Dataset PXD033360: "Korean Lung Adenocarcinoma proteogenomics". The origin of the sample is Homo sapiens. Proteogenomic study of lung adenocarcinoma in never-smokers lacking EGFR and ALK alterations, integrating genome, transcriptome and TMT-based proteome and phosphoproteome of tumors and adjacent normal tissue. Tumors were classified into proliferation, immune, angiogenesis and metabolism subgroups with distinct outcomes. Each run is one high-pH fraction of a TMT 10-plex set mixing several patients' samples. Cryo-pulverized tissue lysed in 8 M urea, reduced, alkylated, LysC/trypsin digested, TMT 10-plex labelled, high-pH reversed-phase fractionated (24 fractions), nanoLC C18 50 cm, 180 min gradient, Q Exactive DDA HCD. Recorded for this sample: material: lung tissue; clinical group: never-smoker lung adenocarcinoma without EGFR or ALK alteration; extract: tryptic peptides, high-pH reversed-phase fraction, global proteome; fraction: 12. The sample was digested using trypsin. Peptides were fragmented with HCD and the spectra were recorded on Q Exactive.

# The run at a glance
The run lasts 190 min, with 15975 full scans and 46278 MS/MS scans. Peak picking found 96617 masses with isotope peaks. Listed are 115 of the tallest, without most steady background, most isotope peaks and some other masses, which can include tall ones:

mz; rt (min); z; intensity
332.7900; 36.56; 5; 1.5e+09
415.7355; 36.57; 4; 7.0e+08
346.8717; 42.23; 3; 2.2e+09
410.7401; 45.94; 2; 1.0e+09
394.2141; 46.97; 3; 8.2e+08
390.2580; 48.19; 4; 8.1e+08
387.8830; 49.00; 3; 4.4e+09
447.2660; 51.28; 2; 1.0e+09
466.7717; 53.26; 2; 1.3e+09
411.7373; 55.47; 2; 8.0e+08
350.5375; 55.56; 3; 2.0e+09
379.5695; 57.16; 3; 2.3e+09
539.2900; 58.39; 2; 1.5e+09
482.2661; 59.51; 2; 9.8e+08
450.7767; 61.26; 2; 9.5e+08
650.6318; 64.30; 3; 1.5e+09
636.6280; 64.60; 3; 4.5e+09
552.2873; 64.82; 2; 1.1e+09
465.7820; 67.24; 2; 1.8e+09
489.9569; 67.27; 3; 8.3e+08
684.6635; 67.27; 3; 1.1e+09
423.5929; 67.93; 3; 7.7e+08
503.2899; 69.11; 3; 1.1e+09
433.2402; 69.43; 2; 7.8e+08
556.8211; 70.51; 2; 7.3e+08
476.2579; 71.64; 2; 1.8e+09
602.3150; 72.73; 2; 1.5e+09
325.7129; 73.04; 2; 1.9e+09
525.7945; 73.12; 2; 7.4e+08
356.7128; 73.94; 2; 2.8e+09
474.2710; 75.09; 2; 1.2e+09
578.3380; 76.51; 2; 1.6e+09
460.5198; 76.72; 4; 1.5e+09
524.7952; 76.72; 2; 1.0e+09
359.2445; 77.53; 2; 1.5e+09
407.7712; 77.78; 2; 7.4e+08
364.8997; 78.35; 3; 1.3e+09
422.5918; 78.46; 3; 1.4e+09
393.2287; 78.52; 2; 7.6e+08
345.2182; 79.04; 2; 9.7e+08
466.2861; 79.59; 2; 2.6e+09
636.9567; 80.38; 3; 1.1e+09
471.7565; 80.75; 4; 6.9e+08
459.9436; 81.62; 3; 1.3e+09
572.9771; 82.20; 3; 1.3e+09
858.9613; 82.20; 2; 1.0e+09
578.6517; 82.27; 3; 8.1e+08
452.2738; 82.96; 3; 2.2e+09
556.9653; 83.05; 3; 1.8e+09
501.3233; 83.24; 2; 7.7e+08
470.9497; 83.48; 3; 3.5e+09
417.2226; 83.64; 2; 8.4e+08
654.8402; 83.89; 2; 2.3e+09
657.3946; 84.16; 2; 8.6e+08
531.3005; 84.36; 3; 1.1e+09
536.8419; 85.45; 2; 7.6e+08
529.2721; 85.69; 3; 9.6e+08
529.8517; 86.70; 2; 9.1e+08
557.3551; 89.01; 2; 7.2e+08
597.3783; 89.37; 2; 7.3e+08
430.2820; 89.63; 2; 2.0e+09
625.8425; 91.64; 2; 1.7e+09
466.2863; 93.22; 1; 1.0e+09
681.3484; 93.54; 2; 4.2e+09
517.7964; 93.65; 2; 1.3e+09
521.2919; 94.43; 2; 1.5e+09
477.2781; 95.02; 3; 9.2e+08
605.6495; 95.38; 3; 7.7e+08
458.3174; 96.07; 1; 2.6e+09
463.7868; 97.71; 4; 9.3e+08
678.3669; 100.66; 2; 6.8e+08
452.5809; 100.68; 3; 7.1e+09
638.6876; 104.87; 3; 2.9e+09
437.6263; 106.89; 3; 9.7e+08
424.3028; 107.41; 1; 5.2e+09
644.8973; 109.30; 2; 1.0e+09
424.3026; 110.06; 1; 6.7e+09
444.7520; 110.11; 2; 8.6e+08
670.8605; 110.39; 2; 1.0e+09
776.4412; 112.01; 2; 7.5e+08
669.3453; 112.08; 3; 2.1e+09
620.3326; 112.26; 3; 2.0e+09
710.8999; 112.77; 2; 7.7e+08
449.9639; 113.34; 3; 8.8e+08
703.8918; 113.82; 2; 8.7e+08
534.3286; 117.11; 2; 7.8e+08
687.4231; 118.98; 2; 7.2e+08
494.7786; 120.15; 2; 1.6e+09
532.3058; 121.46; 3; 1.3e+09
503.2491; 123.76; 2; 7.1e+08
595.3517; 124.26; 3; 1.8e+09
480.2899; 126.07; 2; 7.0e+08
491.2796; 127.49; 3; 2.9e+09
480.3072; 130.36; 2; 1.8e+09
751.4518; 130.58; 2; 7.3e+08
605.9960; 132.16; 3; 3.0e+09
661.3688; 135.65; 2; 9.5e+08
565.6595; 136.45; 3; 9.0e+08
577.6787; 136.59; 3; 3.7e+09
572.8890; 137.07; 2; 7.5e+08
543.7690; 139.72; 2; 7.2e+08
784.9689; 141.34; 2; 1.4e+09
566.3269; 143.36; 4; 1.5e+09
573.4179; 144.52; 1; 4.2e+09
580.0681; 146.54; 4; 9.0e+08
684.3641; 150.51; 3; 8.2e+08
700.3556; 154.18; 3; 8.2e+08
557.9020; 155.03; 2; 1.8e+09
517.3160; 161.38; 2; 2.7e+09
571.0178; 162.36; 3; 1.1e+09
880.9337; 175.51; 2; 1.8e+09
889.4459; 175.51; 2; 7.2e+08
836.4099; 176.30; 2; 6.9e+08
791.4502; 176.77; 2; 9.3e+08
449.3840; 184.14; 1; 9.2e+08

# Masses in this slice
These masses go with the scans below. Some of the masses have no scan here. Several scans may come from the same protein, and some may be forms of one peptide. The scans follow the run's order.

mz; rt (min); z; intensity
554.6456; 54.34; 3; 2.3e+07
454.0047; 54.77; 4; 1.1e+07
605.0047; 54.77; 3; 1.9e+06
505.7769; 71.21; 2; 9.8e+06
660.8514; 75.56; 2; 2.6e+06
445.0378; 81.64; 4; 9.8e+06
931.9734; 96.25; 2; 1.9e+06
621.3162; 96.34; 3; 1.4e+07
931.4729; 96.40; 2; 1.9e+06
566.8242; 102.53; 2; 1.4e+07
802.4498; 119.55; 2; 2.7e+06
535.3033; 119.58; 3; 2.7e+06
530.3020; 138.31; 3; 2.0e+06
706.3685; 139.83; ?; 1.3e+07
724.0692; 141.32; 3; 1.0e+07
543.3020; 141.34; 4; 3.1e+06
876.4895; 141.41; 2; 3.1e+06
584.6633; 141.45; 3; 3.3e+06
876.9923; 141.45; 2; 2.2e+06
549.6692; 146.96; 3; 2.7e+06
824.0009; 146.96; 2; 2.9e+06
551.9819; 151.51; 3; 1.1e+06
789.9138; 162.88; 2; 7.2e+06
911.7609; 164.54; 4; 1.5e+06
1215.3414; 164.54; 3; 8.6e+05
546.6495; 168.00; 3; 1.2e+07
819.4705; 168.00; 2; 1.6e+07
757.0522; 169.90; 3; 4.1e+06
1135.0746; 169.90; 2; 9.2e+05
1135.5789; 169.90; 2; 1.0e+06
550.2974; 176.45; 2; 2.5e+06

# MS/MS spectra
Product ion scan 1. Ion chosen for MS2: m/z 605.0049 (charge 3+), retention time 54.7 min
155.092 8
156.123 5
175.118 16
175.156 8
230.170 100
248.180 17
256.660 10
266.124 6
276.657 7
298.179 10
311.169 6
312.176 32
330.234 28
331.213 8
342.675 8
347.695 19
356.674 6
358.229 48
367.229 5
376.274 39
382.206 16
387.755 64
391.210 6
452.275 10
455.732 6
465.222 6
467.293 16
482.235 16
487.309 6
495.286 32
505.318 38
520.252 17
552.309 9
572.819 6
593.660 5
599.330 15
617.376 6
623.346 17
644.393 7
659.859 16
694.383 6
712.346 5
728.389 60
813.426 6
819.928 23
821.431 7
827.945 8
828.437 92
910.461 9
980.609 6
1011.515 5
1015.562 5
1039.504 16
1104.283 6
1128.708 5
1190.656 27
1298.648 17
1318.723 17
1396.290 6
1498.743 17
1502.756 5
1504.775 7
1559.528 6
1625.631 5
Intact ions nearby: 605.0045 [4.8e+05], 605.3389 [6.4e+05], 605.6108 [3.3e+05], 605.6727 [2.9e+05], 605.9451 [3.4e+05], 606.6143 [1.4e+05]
ID: (tmt)-QHQASEEIREK(tmt)
Reliability: very high
Fragment annotation: 230.170 [whole tag]; 266.124 [internal HQ]; 312.176 [b3++]; 330.234 [a1]; 331.213 [y3++]; 347.695 [b4++]; 358.229 [b1]; 376.274 [y1]; 382.206 [b5-H2O++]; 387.755 [y4++]; 391.210 [b5++]; 452.275 [y5++]; 455.732 [b6++]; 467.293 [a2]; 487.309 [y2-H2O]; 495.286 [b2]; 505.318 [y2]; 520.252 [b7++]; 599.330 [p-NH3+++]; 623.346 [b3]; 644.393 [y3-NH3]; 659.859 [y9++]; 694.383 [b4]; 728.389 [y10++]; 910.461 [b6]; 1015.562 [y6-NH3]; 1039.504 [b7]; 1190.656 [y8]; 1318.723 [y9]

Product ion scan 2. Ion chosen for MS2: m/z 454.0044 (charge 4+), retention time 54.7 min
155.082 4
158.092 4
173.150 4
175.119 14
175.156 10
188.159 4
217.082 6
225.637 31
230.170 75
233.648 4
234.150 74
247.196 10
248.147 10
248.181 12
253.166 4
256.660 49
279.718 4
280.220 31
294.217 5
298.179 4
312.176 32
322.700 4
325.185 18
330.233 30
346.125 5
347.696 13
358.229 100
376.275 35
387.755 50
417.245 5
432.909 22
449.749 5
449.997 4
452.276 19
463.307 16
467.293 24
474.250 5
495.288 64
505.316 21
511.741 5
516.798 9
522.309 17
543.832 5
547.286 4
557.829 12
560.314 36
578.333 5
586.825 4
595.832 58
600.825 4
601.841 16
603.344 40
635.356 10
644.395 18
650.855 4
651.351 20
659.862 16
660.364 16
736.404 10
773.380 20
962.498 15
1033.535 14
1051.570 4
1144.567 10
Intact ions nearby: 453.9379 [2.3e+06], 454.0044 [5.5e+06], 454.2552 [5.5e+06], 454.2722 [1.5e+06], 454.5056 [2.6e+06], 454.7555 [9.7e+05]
Same neutral mass as scan 1, in a different charge state and at about the same time. Shared peaks include that scan's b2, b3++, b4++, y1, y2, y4++, y5++ and y9++.
ID: (tmt)-QHQASEEIREK(tmt)
Reliability: very high
Fragment annotation: 217.082 [internal SE]; 230.170 [whole tag]; 248.147 [b2++]; 312.176 [b3++]; 322.700 [y3-NH3++]; 330.233 [a1]; 346.125 [internal SEE]; 347.696 [b4++]; 358.229 [b1]; 376.275 [y1]; 387.755 [y4++]; 449.749 [p-NH3++++]; 449.997 [p-NH3++++ 13C]; 452.276 [y5++]; 467.293 [a2]; 495.288 [b2]; 505.316 [y2]; 511.741 [b7-NH3++]; 516.798 [y6++]; 560.314 [y7++]; 586.825 [y8-H2O++]; 595.832 [y8++]; 644.395 [y3-NH3]; 650.855 [y9-H2O++]; 651.351 [y9-NH3++]; 659.862 [y9++]; 660.364 [y9++ 13C]

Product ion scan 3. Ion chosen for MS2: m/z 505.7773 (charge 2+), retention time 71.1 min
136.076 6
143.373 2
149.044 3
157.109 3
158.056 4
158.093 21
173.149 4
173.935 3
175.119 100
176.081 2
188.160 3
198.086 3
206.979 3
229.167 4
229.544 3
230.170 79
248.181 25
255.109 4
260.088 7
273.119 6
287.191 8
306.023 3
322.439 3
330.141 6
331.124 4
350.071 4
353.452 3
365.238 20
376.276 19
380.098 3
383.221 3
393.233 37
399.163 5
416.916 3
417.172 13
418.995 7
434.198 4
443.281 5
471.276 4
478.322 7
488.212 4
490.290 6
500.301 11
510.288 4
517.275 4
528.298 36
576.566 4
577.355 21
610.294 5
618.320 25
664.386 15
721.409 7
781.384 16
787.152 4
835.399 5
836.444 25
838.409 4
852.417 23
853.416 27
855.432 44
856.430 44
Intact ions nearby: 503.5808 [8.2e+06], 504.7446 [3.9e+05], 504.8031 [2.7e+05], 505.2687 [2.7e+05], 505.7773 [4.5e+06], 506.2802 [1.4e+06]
ID: (tmt)-YLASGDR
Reliability: high
Fragment annotation: 136.076 [immonium Y]; 157.109 [y1-H2O]; 158.093 [y1-NH3]; 175.119 [y1]; 230.170 [whole tag]; 260.088 [internal SGD]; 273.119 [y2-NH3]; 330.141 [y3-NH3]; 331.124 [internal ASGD]; 365.238 [a1]; 393.233 [b1]; 417.172 [y4-NH3]; 434.198 [y4]; 478.322 [a2]; 488.212 [y5-NH3]; 577.355 [b3]; 618.320 [y6]; 664.386 [b4]; 721.409 [b5]

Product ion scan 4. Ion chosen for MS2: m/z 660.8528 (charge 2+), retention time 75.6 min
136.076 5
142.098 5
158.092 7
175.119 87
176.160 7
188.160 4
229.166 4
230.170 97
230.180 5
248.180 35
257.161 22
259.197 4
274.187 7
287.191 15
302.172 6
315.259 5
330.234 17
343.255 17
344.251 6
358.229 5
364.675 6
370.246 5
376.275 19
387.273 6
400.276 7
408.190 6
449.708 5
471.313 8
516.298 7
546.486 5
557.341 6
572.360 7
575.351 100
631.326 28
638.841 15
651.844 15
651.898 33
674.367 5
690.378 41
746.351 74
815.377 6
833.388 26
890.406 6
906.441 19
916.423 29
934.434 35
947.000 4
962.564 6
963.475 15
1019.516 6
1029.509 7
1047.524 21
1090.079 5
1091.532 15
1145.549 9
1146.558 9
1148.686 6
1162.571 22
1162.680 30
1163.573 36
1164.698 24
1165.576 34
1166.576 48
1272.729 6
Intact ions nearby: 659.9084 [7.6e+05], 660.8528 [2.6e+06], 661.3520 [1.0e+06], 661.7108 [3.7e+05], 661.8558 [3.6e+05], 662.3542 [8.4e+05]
ID: (tmt)-GAGTDDSTLVR
Reliability: very high
Fragment annotation: 158.092 [y1-NH3]; 175.119 [y1]; 230.170 [whole tag]; 257.161 [y2-NH3]; 259.197 [a1]; 274.187 [y2]; 287.191 [b1]; 302.172 [internal STL]; 330.234 [a2]; 358.229 [b2]; 370.246 [y3-NH3]; 387.273 [y3]; 516.298 [b4]; 557.341 [y5-H2O]; 575.351 [y5]; 631.326 [b5]; 651.844 [p-H2O++]; 690.378 [y6]; 746.351 [b6]; 815.377 [b7-H2O]; 833.388 [b7]; 906.441 [a8]; 916.423 [b8-H2O]; 934.434 [b8]; 963.475 [y9]; 1019.516 [a9]; 1029.509 [b9-H2O]; 1047.524 [b9]

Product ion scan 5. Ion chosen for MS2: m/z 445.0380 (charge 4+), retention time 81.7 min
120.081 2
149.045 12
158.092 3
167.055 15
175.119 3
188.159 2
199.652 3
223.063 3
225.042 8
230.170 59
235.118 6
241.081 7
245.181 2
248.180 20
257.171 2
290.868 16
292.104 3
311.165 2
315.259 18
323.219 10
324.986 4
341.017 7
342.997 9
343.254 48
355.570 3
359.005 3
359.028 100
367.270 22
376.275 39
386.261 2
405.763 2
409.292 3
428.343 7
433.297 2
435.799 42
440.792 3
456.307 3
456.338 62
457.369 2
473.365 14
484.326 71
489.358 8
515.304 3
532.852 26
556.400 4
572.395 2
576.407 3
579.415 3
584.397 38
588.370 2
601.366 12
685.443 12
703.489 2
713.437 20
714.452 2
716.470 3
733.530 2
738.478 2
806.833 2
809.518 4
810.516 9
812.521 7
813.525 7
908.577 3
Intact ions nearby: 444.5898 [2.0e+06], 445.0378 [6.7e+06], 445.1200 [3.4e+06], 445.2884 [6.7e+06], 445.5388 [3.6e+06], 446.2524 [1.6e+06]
ID: (tmt)-IIQEPPHK(tmt)K(tmt)
Reliability: very high
Fragment annotation: 230.170 [whole tag]; 235.118 [internal PH]; 245.181 [y2+++]; 290.868 [y3+++]; 315.259 [a1]; 323.219 [y4+++]; 343.254 [b1]; 355.570 [y5+++]; 367.270 [y2++]; 376.275 [y1]; 428.343 [a2]; 435.799 [y3++]; 456.338 [b2]; 484.326 [y4++]; 532.852 [y5++]; 556.400 [a3]; 584.397 [b3]; 588.370 [y6-H2O++]; 685.443 [a4]; 713.437 [b4]; 733.530 [y2]

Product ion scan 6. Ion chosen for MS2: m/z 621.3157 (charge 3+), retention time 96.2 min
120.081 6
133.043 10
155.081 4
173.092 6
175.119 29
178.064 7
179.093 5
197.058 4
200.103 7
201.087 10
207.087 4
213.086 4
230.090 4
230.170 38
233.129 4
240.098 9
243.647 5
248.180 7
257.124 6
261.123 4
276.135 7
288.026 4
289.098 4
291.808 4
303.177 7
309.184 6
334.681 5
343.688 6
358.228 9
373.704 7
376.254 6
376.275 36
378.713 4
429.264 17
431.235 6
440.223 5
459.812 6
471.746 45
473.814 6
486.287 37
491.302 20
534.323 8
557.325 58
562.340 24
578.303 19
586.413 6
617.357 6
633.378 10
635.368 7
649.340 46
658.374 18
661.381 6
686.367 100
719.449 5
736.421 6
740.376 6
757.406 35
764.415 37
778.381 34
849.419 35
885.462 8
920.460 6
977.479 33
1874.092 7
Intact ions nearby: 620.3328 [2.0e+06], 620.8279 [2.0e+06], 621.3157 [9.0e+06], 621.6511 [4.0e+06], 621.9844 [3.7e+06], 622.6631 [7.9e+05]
ID: (tmt)-QAGAEAQGAAEAFQQR
Reliability: very high
Fragment annotation: 120.081 [immonium F]; 173.092 [internal AE-CO]; 175.119 [y1]; 200.103 [internal AQ]; 201.087 [internal AE]; 230.170 [whole tag]; 257.124 [internal QQ]; 276.135 [internal FQ]; 303.177 [y2]; 358.228 [b1]; 429.264 [b2]; 431.235 [y3]; 486.287 [b3]; 557.325 [b4]; 578.303 [y4]; 649.340 [y5]; 658.374 [a5]; 686.367 [b5]; 740.376 [b6-NH3]; 757.406 [b6]; 778.381 [y6]; 849.419 [y7]; 885.462 [b7]; 920.460 [y8]; 977.479 [y9]

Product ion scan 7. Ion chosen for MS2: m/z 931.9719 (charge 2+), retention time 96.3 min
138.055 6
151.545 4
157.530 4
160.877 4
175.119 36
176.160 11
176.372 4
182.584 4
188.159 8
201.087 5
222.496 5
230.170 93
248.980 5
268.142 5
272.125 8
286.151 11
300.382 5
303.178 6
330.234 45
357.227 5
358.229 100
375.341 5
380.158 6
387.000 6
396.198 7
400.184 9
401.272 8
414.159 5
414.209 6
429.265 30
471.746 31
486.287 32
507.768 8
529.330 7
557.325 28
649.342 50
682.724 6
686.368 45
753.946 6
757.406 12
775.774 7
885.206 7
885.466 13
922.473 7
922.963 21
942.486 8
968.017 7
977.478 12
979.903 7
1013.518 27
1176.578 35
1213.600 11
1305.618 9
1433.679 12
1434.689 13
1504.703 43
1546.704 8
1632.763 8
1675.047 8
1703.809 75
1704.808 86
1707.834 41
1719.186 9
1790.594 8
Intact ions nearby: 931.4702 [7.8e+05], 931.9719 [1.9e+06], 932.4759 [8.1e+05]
ID: (tmt)-QAGAEAQGAAEAFQQR picked at isotope +1
Reliability: very high
Fragment annotation: 175.119 [y1]; 201.087 [internal AE]; 230.170 [whole tag]; 272.125 [internal AEA]; 286.151 [y2-NH3]; 303.178 [y2]; 330.234 [a1]; 358.229 [b1]; 400.184 [internal AEAQ]; 401.272 [a2]; 414.209 [y3-NH3]; 429.265 [b2]; 486.287 [b3]; 529.330 [a4]; 557.325 [b4]; 649.342 [y5]; 686.368 [b5]; 757.406 [b6]; 885.466 [b7]; 922.473 [p-H2O++]; 922.963 [p-NH3++]; 942.486 [b8]; 977.478 [y9]; 1013.518 [b9]; 1176.578 [y11]; 1213.600 [b11]; 1305.618 [y12]; 1433.679 [y14]; 1434.689 [y14 13C]; 1504.703 [y15]

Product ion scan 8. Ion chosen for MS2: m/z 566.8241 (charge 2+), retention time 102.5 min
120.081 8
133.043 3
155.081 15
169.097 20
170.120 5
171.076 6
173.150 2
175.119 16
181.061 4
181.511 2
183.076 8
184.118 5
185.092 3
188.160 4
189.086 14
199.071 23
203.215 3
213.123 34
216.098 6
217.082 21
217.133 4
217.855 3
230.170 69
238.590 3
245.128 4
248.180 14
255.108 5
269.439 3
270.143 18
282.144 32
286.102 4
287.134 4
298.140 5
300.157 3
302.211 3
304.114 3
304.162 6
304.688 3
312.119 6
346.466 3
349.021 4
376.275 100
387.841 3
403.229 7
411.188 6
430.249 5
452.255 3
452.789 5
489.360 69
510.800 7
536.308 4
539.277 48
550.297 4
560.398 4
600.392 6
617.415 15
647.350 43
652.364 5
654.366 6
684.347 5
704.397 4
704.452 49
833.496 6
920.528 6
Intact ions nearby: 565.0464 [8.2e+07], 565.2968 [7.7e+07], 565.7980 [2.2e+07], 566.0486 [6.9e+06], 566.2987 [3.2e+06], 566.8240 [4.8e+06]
ID: (ac)-AVSESQLK(tmt)
Reliability: very high
Fragment annotation: 189.086 [internal SE-CO]; 199.071 [internal SE-H2O]; 213.123 [b2]; 216.098 [internal SQ]; 217.082 [internal SE]; 230.170 [whole tag]; 282.144 [b3-H2O]; 286.102 [internal SES-H2O]; 300.157 [b3]; 304.114 [internal SES]; 376.275 [y1]; 411.188 [b4-H2O]; 452.255 [y6-NH3++]; 489.360 [y2]; 600.392 [y3-NH3]; 617.415 [y3]; 704.452 [y4]; 833.496 [y5]; 920.528 [y6]

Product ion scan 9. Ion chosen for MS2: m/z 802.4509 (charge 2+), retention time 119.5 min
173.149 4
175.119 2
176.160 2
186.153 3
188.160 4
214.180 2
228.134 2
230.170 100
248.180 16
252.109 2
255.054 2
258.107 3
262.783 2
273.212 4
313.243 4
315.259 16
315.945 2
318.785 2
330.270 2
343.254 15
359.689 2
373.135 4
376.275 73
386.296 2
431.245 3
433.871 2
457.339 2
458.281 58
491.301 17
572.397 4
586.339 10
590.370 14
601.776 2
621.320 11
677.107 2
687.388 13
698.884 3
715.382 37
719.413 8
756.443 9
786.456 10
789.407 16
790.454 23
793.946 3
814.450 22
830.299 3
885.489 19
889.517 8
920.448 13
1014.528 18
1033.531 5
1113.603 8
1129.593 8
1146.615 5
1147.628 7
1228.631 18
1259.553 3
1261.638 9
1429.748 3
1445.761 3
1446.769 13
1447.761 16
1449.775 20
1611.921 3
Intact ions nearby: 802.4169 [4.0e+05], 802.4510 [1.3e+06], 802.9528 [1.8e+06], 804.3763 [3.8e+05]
ID: (tmt)-LDQEVAEVDK(tmt)
Reliability: very high
Fragment annotation: 230.170 [whole tag]; 258.107 [internal QE]; 315.259 [a1]; 343.254 [b1]; 373.135 [internal DQE]; 376.275 [y1]; 458.281 [b2]; 491.301 [y2]; 586.339 [b3]; 590.370 [y3]; 687.388 [a4]; 715.382 [b4]; 719.413 [y4]; 786.456 [a5]; 790.454 [y5]; 814.450 [b5]; 885.489 [b6]; 889.517 [y6]; 1014.528 [b7]; 1113.603 [b8]; 1129.593 [y8-NH3]; 1146.615 [y8]; 1228.631 [b9]; 1261.638 [y9]

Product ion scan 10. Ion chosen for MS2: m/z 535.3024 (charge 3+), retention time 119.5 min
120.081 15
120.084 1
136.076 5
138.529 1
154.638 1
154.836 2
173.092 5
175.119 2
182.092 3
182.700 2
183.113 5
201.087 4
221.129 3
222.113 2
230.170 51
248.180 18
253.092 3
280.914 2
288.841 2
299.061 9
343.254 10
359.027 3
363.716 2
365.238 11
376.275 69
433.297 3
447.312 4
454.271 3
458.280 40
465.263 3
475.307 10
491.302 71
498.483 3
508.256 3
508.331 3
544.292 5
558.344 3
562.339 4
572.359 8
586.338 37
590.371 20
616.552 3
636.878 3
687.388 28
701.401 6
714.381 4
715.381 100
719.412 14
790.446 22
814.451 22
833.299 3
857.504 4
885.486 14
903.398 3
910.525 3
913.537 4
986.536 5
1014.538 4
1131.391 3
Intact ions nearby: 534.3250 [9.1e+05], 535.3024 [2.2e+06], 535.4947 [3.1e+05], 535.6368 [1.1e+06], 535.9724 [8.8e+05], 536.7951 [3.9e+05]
The same neutral mass as scan 9, at another charge and at about the same time. Shared peaks include that scan's b4, b5, b6, y1, y2, y3, y4 and y5.
ID: (tmt)-LDQEVAEVDK(tmt)
Reliability: very high
Fragment annotation: 173.092 [internal AE-CO]; 201.087 [internal AE]; 230.170 [whole tag]; 343.254 [b1]; 376.275 [y1]; 458.280 [b2]; 491.302 [y2]; 558.344 [a3]; 572.359 [y3-H2O]; 586.338 [b3]; 590.371 [y3]; 687.388 [a4]; 701.401 [y4-H2O]; 715.381 [b4]; 719.412 [y4]; 790.446 [y5]; 814.451 [b5]; 885.486 [b6]

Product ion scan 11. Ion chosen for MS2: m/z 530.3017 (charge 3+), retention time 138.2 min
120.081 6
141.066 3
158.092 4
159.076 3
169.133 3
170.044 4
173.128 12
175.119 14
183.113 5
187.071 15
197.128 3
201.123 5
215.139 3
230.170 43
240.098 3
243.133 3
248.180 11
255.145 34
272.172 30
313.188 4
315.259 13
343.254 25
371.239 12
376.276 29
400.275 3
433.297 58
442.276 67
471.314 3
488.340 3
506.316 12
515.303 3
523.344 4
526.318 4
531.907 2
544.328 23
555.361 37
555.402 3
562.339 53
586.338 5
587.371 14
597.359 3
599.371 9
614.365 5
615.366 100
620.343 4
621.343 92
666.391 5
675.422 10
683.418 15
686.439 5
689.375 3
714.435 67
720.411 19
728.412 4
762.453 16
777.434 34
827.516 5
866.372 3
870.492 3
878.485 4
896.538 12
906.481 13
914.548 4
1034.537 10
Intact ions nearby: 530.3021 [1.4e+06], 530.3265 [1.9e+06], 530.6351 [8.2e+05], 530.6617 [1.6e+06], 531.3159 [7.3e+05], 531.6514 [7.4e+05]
ID: (tmt)-IYDVGEQIAVPR
Reliability: very high
Fragment annotation: 158.092 [y1-NH3]; 159.076 [internal GE-CO]; 169.133 [internal VP-CO]; 175.119 [y1]; 187.071 [internal GE]; 197.128 [internal VP]; 230.170 [whole tag]; 255.145 [y2-NH3]; 272.172 [y2]; 313.188 [internal QIA]; 315.259 [a1]; 343.254 [b1]; 371.239 [y3]; 442.276 [y4]; 506.316 [b2]; 555.361 [y5]; 621.343 [b3]; 666.391 [y6-NH3]; 683.418 [y6]; 720.411 [b4]; 777.434 [b5]; 878.485 [a6]; 906.481 [b6]; 1034.537 [b7]

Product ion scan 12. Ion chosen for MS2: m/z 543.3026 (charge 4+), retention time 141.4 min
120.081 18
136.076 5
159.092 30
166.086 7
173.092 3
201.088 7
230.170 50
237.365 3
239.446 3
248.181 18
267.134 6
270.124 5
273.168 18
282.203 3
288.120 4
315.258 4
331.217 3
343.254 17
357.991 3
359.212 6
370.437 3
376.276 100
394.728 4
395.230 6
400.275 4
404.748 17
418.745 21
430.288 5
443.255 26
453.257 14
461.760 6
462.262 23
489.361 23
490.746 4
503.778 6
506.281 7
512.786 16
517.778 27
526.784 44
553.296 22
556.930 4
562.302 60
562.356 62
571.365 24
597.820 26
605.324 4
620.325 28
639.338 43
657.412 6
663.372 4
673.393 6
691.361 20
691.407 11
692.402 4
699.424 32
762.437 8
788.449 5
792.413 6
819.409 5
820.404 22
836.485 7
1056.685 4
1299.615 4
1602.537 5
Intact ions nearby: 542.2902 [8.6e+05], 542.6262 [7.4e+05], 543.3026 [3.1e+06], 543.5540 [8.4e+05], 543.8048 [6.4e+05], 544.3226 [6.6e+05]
ID: (tmt)-LIDAGHSEAATIAEWK(tmt)
Reliability: very high
Fragment annotation: 159.092 [immonium W]; 173.092 [internal AT]; 201.088 [internal EA]; 230.170 [whole tag]; 273.168 [y2-NH3++]; 288.120 [internal SEA]; 315.258 [a1]; 343.254 [b1]; 376.276 [y1]; 418.745 [b6++]; 453.257 [b7-H2O++]; 462.262 [b7++]; 517.778 [b8-H2O++]; 526.784 [b8++]; 553.296 [b9-H2O++]; 562.302 [b9++]; 562.356 [y2]; 571.365 [b3]; 597.820 [b10++]; 639.338 [b11-H2O++]; 673.393 [y3-H2O]; 699.424 [b5]; 762.437 [y4]; 836.485 [b6]

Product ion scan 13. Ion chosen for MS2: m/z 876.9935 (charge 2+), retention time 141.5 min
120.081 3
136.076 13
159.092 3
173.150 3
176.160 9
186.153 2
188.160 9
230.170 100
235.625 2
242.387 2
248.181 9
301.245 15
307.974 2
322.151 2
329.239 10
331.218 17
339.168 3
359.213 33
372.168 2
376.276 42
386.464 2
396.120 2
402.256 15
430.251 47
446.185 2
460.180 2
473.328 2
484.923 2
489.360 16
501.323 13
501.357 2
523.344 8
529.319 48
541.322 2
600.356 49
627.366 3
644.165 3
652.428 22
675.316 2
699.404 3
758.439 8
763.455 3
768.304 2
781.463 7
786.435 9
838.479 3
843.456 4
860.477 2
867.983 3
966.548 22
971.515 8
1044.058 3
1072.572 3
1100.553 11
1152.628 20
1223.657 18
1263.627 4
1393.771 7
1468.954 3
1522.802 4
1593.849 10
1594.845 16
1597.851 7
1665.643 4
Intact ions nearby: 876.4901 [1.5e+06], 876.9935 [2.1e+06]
ID: (tmt)-EAVAWGQEYLK(tmt) picked at isotope +1
Reliability: very high
Fragment annotation: 136.076 [immonium Y]; 159.092 [immonium W]; 230.170 [whole tag]; 331.218 [a1]; 359.213 [b1]; 372.168 [internal WGQ]; 376.276 [y1]; 402.256 [a2]; 430.251 [b2]; 489.360 [y2]; 501.323 [a3]; 529.319 [b3]; 600.356 [b4]; 652.428 [y3]; 758.439 [a5]; 763.455 [y4-H2O]; 781.463 [y4]; 786.435 [b5]; 843.456 [b6]; 867.983 [p-NH3++]; 966.548 [y6]; 971.515 [b7]; 1100.553 [b8]; 1152.628 [y7]; 1223.657 [y8]; 1263.627 [b9]; 1393.771 [y10]

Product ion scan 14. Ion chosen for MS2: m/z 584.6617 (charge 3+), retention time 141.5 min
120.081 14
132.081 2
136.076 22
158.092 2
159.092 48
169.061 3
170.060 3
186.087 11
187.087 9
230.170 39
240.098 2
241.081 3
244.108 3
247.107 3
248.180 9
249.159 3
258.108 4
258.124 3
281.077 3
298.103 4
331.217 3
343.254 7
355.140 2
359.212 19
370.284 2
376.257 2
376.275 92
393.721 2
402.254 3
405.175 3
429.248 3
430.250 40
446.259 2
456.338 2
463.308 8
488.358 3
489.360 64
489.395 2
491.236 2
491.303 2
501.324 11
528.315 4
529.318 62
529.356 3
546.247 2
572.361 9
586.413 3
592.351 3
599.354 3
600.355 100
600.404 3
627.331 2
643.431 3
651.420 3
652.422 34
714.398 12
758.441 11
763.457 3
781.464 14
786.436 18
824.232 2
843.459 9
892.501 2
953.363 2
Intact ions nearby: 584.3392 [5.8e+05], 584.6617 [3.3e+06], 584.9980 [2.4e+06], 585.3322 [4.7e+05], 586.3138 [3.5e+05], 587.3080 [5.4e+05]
ID: (tmt)-EAVAWGQEYLK(tmt)
Reliability: very high
Fragment annotation: 136.076 [immonium Y]; 158.092 [internal GQ-CO]; 159.092 [immonium W]; 186.087 [internal GQ]; 230.170 [whole tag]; 240.098 [internal QE-H2O]; 244.108 [internal WG]; 258.108 [internal QE]; 258.124 [internal AW]; 331.217 [a1]; 359.212 [b1]; 376.275 [y1]; 402.254 [a2]; 430.250 [b2]; 446.259 [y5-H2O++]; 489.360 [y2]; 501.324 [a3]; 529.318 [b3]; 572.361 [a4]; 600.355 [b4]; 652.422 [y3]; 758.441 [a5]; 763.457 [y4-H2O]; 781.464 [y4]; 786.436 [b5]; 843.459 [b6]; 892.501 [y5-NH3]

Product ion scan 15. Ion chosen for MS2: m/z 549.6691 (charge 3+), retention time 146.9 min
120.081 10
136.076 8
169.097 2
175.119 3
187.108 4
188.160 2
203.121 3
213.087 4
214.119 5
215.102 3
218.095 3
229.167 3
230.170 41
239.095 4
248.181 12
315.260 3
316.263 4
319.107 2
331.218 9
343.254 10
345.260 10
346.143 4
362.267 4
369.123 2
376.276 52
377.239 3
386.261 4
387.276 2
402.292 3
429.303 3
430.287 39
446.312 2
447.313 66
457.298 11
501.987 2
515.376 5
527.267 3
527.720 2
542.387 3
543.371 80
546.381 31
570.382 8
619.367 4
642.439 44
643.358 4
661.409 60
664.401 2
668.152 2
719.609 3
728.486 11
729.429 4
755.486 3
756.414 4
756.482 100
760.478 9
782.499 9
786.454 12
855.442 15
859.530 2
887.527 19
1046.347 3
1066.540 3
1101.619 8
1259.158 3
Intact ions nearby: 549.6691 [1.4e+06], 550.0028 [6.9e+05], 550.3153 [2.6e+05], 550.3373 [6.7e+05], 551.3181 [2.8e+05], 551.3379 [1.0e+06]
ID: (tmt)-TVIVNMVDVAK(tmt)
Reliability: very high
Fragment annotation: 187.108 [internal VD-CO]; 214.119 [internal VN]; 215.102 [internal VD]; 230.170 [whole tag]; 331.218 [b1]; 346.143 [internal MVD]; 376.276 [y1]; 402.292 [a2]; 429.303 [y2-H2O]; 430.287 [b2]; 447.313 [y2]; 515.376 [a3]; 543.371 [b3]; 546.381 [y3]; 642.439 [b4]; 661.409 [y4]; 728.486 [a5]; 756.482 [b5]; 760.478 [y5]; 859.530 [a6]; 887.527 [b6]; 1101.619 [b8]

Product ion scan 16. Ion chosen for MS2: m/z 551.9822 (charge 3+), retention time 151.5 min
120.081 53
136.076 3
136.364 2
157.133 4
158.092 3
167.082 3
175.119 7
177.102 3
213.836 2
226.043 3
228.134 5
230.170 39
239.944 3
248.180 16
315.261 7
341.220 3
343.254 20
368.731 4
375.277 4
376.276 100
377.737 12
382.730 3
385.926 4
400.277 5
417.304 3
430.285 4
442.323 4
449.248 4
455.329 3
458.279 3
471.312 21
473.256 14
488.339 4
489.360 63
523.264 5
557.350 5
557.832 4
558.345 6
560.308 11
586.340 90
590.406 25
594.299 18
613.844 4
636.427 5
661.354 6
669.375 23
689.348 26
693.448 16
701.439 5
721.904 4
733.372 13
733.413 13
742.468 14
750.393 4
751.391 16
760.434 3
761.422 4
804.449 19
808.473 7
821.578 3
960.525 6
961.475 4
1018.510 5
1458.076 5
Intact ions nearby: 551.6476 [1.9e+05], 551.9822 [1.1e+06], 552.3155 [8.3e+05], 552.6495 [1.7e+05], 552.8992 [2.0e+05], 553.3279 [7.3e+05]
ID: (tmt)-LQDM(ox)LDGFIK(tmt)
Reliability: very high
Fragment annotation: 120.081 [immonium F]; 230.170 [whole tag]; 315.261 [a1]; 343.254 [b1]; 376.276 [y1]; 471.312 [b2]; 489.360 [y2]; 558.345 [a3]; 586.340 [b3]; 636.427 [y3]; 669.375 [b4-CH4SO]; 693.448 [y4]; 733.372 [b4]; 808.473 [y5]; 1018.510 [b7]

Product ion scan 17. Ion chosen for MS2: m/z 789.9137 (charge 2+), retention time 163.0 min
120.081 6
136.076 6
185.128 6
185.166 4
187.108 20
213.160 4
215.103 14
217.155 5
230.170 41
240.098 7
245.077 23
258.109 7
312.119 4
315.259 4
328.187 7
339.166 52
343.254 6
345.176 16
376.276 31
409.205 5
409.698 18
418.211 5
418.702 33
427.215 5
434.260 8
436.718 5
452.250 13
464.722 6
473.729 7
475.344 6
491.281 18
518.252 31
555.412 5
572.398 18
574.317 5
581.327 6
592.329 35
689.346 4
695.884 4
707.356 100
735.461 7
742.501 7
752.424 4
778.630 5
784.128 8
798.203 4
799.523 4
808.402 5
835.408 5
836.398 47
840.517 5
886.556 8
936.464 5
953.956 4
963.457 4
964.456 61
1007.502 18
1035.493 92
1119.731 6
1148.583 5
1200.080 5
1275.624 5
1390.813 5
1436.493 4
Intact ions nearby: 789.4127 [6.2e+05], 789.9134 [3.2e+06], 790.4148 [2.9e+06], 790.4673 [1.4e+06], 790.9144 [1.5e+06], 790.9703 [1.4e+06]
ID: (tmt)-GFGTDEQAIVDVV
Reliability: very high
Fragment annotation: 120.081 [immonium F]; 185.128 [internal AI]; 185.166 [internal IV-CO]; 187.108 [internal VD-CO]; 213.160 [internal IV]; 215.103 [internal VD]; 217.155 [y2]; 230.170 [whole tag]; 240.098 [internal EQ-H2O]; 245.077 [internal DE]; 258.109 [internal EQ]; 328.187 [internal IVD]; 434.260 [b2]; 491.281 [b3]; 574.317 [b4-H2O]; 592.329 [b4]; 689.346 [b5-H2O]; 707.356 [b5]; 808.402 [a6]; 836.398 [b6]; 936.464 [a7]; 964.456 [b7]; 1007.502 [a8]; 1035.493 [b8]; 1148.583 [b9]

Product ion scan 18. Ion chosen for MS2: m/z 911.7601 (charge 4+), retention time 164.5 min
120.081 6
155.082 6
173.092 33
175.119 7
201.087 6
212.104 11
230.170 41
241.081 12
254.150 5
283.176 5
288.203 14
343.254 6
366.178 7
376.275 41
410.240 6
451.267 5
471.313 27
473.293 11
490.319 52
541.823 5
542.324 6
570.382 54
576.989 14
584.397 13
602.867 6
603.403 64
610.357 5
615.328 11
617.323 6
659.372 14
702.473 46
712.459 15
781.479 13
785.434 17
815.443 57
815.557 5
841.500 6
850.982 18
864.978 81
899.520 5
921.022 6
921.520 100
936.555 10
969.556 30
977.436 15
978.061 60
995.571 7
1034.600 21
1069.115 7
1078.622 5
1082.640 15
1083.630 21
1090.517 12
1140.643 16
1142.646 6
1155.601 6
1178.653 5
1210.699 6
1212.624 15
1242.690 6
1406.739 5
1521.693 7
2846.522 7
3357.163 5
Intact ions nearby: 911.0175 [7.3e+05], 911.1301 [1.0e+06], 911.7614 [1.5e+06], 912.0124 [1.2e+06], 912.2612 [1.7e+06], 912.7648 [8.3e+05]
ID: (tmt)-IYSLREPQTPTNVIILSEAEEESLVLNK(tmt)
Reliability: very high
Fragment annotation: 173.092 [internal EA-CO]; 201.087 [internal EA]; 230.170 [whole tag]; 343.254 [b1]; 376.275 [y1]; 473.293 [y2-NH3]; 490.319 [y2]; 603.403 [y3]; 659.372 [b9++]; 702.473 [y4]; 785.434 [y26++++]; 815.443 [b12++]; 815.557 [y5]; 864.978 [b13++]; 921.520 [b14++]; 969.556 [b15-NH3++]; 978.061 [b15++]; 1034.600 [b16++]; 1069.115 [b17-H2O++]; 1142.646 [b18++]; 1242.690 [b20++]; 1406.739 [b23-NH3++]

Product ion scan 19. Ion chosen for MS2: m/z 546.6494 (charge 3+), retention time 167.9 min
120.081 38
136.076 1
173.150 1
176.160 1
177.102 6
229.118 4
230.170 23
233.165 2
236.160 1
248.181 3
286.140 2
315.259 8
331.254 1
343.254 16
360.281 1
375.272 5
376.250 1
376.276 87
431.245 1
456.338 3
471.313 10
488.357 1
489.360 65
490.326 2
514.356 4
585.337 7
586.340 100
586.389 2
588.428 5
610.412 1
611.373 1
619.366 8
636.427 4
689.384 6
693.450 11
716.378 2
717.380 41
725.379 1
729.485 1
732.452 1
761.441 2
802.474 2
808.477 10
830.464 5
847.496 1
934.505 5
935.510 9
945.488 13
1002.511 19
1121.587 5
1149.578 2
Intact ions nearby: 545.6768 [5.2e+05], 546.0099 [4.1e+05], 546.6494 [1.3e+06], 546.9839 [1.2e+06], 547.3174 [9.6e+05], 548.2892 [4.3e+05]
Compared with scan 16, the neutral mass is about 16.00 Da lighter. Shared peaks include scan 16's b1, b2, b3, y1, y2, y3, y4 and y5. Moved by the same mass: that scan's b4 to 717.380, b7 to 1002.511.
ID: (tmt)-LQDMLDGFIK(tmt)
Reliability: very high
Fragment annotation: 120.081 [immonium F]; 229.118 [internal LD]; 230.170 [whole tag]; 286.140 [internal LDG]; 315.259 [a1]; 343.254 [b1]; 376.276 [y1]; 471.313 [b2]; 489.360 [y2]; 586.340 [b3]; 636.427 [y3]; 689.384 [a4]; 693.450 [y4]; 717.380 [b4]; 802.474 [a5]; 808.477 [y5]; 830.464 [b5]; 945.488 [b6]; 1002.511 [b7]; 1121.587 [a8]; 1149.578 [b8]
Probably co-isolated: (tmt)-LFEISDIVIK(tmt) [z=3] - 490.326 [b2]; 588.428 [y3]; 619.366 [b3]; 732.452 [b4]; 934.505 [b6]

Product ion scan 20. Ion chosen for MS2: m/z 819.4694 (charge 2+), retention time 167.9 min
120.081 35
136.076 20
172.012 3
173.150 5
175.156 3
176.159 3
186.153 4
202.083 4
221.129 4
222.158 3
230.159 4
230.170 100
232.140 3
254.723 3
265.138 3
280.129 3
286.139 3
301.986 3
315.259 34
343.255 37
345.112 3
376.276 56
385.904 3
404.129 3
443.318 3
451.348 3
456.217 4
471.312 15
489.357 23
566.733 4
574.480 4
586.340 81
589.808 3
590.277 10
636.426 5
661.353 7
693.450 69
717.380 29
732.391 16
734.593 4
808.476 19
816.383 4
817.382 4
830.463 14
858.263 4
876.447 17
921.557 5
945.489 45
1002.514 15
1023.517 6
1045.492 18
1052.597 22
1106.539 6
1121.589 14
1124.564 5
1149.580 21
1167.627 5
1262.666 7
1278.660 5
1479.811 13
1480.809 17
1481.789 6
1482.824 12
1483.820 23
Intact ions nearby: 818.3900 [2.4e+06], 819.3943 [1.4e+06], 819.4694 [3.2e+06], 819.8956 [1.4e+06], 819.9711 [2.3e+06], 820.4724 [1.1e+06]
The same neutral mass as scan 19, in a different charge state and at about the same time. The peaks in common include that scan's b6, b7, b8, y1, y2, y3, y4 and y5.
ID: (tmt)-LQDMLDGFIK(tmt)
Reliability: very high
Fragment annotation: 120.081 [immonium F]; 230.170 [whole tag]; 286.139 [internal LDG]; 315.259 [a1]; 343.255 [b1]; 376.276 [y1]; 443.318 [a2]; 471.312 [b2]; 489.357 [y2]; 586.340 [b3]; 636.426 [y3]; 693.450 [y4]; 717.380 [b4]; 808.476 [y5]; 830.463 [b5]; 921.557 [y6]; 945.489 [b6]; 1002.514 [b7]; 1052.597 [y7]; 1121.589 [a8]; 1149.580 [b8]; 1167.627 [y8]; 1262.666 [b9]; 1278.660 [y9-NH3]

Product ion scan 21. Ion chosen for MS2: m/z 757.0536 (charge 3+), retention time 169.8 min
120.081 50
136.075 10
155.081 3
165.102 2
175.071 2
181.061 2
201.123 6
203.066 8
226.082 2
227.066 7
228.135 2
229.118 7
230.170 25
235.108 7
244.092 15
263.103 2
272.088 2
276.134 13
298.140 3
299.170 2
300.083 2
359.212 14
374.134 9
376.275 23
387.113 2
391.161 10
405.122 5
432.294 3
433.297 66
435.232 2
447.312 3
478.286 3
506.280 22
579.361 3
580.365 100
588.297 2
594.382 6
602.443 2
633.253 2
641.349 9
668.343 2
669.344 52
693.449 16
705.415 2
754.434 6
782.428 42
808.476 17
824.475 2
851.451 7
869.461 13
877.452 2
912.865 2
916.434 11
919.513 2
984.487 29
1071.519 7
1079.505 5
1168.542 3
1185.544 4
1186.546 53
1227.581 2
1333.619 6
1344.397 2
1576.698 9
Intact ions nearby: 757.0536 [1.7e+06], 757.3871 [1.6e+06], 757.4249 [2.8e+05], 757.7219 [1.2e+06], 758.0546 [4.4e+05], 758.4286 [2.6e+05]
ID: (tmt)-EFYLSDSDFQDIFGK(tmt)
Reliability: very high
Fragment annotation: 120.081 [immonium F]; 136.075 [immonium Y]; 175.071 [internal SD-CO]; 201.123 [internal LS]; 203.066 [internal SD]; 229.118 [internal DI]; 230.170 [whole tag]; 235.108 [internal DF-CO]; 244.092 [internal QD]; 263.103 [internal DF]; 276.134 [internal FQ]; 359.212 [b1]; 376.275 [y1]; 391.161 [internal DFQ]; 405.122 [internal SDSD]; 433.297 [y2]; 478.286 [a2]; 506.280 [b2]; 580.365 [y3]; 641.349 [a3]; 669.344 [b3]; 693.449 [y4]; 754.434 [a4]; 782.428 [b4]; 808.476 [y5]; 851.451 [b5-H2O]; 869.461 [b5]; 919.513 [y6-NH3]; 984.487 [b6]; 1071.519 [b7]; 1168.542 [b8-H2O]; 1186.546 [b8]; 1333.619 [b9]; 1576.698 [b11]

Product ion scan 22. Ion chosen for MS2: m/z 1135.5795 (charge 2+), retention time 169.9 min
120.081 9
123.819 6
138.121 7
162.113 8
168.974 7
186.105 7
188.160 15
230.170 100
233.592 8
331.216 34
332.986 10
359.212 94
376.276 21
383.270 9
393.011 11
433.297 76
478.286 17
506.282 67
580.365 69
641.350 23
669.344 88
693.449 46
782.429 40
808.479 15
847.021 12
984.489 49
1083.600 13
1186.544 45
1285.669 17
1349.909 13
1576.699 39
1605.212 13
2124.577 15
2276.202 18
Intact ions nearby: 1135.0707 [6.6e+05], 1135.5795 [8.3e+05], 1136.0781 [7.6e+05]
ID: (tmt)-EFYLSDSDFQDIFGK(tmt) picked at isotope +1
Reliability: very high
Fragment annotation: 120.081 [immonium F]; 230.170 [whole tag]; 331.216 [a1]; 359.212 [b1]; 376.276 [y1]; 433.297 [y2]; 478.286 [a2]; 506.282 [b2]; 580.365 [y3]; 641.350 [a3]; 669.344 [b3]; 693.449 [y4]; 782.429 [b4]; 808.479 [y5]; 984.489 [b6]; 1083.600 [y7]; 1186.544 [b8]; 1285.669 [y9]; 1576.699 [b11]

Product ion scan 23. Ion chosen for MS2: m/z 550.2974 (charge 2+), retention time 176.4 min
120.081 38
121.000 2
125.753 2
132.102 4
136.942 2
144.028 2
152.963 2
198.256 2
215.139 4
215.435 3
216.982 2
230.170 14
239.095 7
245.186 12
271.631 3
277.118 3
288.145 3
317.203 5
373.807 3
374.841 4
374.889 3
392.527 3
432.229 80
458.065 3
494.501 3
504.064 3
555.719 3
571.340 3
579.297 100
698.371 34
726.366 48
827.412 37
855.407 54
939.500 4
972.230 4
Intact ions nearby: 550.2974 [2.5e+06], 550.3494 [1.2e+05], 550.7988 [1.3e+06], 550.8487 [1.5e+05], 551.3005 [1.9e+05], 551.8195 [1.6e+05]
ID: (tmt)-SDFFELL
Reliability: very high
Fragment annotation: 120.081 [immonium F]; 132.102 [y1]; 230.170 [whole tag]; 245.186 [y2]; 277.118 [internal FE]; 317.203 [b1]; 432.229 [b2]; 579.297 [b3]; 698.371 [a4]; 726.366 [b4]; 827.412 [a5]; 855.407 [b5]

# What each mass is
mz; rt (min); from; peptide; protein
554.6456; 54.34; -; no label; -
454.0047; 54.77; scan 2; (tmt)-QHQASEEIREK(tmt); SPTB
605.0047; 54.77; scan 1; (tmt)-QHQASEEIREK(tmt); SPTB
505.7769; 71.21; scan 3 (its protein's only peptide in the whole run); (tmt)-YLASGDR; RRP9 (rests on one peptide)
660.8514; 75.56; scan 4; (tmt)-GAGTDDSTLVR; ANXA7
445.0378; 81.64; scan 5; (tmt)-IIQEPPHK(tmt)K(tmt); TCERG1
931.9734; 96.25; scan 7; (tmt)-QAGAEAQGAAEAFQQR picked at isotope +1; VILL
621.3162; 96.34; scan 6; (tmt)-QAGAEAQGAAEAFQQR; VILL
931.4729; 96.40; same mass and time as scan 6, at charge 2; (tmt)-QAGAEAQGAAEAFQQR; VILL
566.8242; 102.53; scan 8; (ac)-AVSESQLK(tmt); TSG101
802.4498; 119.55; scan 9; (tmt)-LDQEVAEVDK(tmt); TSG101
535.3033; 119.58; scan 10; (tmt)-LDQEVAEVDK(tmt); TSG101
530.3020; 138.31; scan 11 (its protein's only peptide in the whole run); (tmt)-IYDVGEQIAVPR; DYNC1I2 (rests on one peptide)
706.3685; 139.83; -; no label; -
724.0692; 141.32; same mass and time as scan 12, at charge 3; (tmt)-LIDAGHSEAATIAEWK(tmt); SPTB
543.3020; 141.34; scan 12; (tmt)-LIDAGHSEAATIAEWK(tmt); SPTB
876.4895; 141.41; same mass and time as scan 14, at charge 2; (tmt)-EAVAWGQEYLK(tmt); VILL
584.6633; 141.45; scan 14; (tmt)-EAVAWGQEYLK(tmt); VILL
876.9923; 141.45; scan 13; (tmt)-EAVAWGQEYLK(tmt) picked at isotope +1; VILL
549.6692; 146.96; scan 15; (tmt)-TVIVNMVDVAK(tmt); EIF5
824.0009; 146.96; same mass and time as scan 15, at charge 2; (tmt)-TVIVNMVDVAK(tmt); EIF5
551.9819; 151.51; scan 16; (tmt)-LQDM(ox)LDGFIK(tmt); EIF5
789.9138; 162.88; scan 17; (tmt)-GFGTDEQAIVDVV; ANXA7
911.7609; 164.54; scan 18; (tmt)-IYSLREPQTPTNVIILSEAEEESLVLNK(tmt); NUP88
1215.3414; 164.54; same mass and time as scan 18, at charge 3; (tmt)-IYSLREPQTPTNVIILSEAEEESLVLNK(tmt); NUP88
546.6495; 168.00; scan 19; (tmt)-LQDMLDGFIK(tmt); EIF5
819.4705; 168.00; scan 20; (tmt)-LQDMLDGFIK(tmt); EIF5
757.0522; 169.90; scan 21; (tmt)-EFYLSDSDFQDIFGK(tmt); VILL
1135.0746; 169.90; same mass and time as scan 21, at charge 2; (tmt)-EFYLSDSDFQDIFGK(tmt); VILL
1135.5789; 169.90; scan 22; (tmt)-EFYLSDSDFQDIFGK(tmt) picked at isotope +1; VILL
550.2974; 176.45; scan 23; (tmt)-SDFFELL; TCERG1

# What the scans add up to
- Scans 1, 2 and 12: 2 peptides of Spectrin beta chain, erythrocytic (SPTB, P11277). These scans cover residues 1757-1772 and 1973-1983 of its 2137 residues.
- Scans 4 and 17: 2 peptides of Annexin A7 (ANXA7, P20073). These scans cover residues 200-212 and 431-441 of its 488 residues.
- Scans 5 and 23: 2 peptides of Transcription elongation regulator 1 (TCERG1, O14776). These scans cover residues 571-579 and 797-803 of its 1098 residues.
- Scans 6, 7, 13, 14, 21 and 22: 3 peptides of Villin-like protein (VILL, O15195). These scans cover residues 67-82, 664-674 and 819-833 of its 856 residues.
- Scans 8, 9 and 10: 2 peptides of Tumor susceptibility gene 101 protein (TSG101, Q99816). These scans cover residues 2-9 and 277-286 of its 390 residues.
- Scans 15, 16, 19 and 20: 2 peptides of Eukaryotic translation initiation factor 5 (EIF5, P55010). These scans cover residues 34-44 and 85-94 of its 431 residues.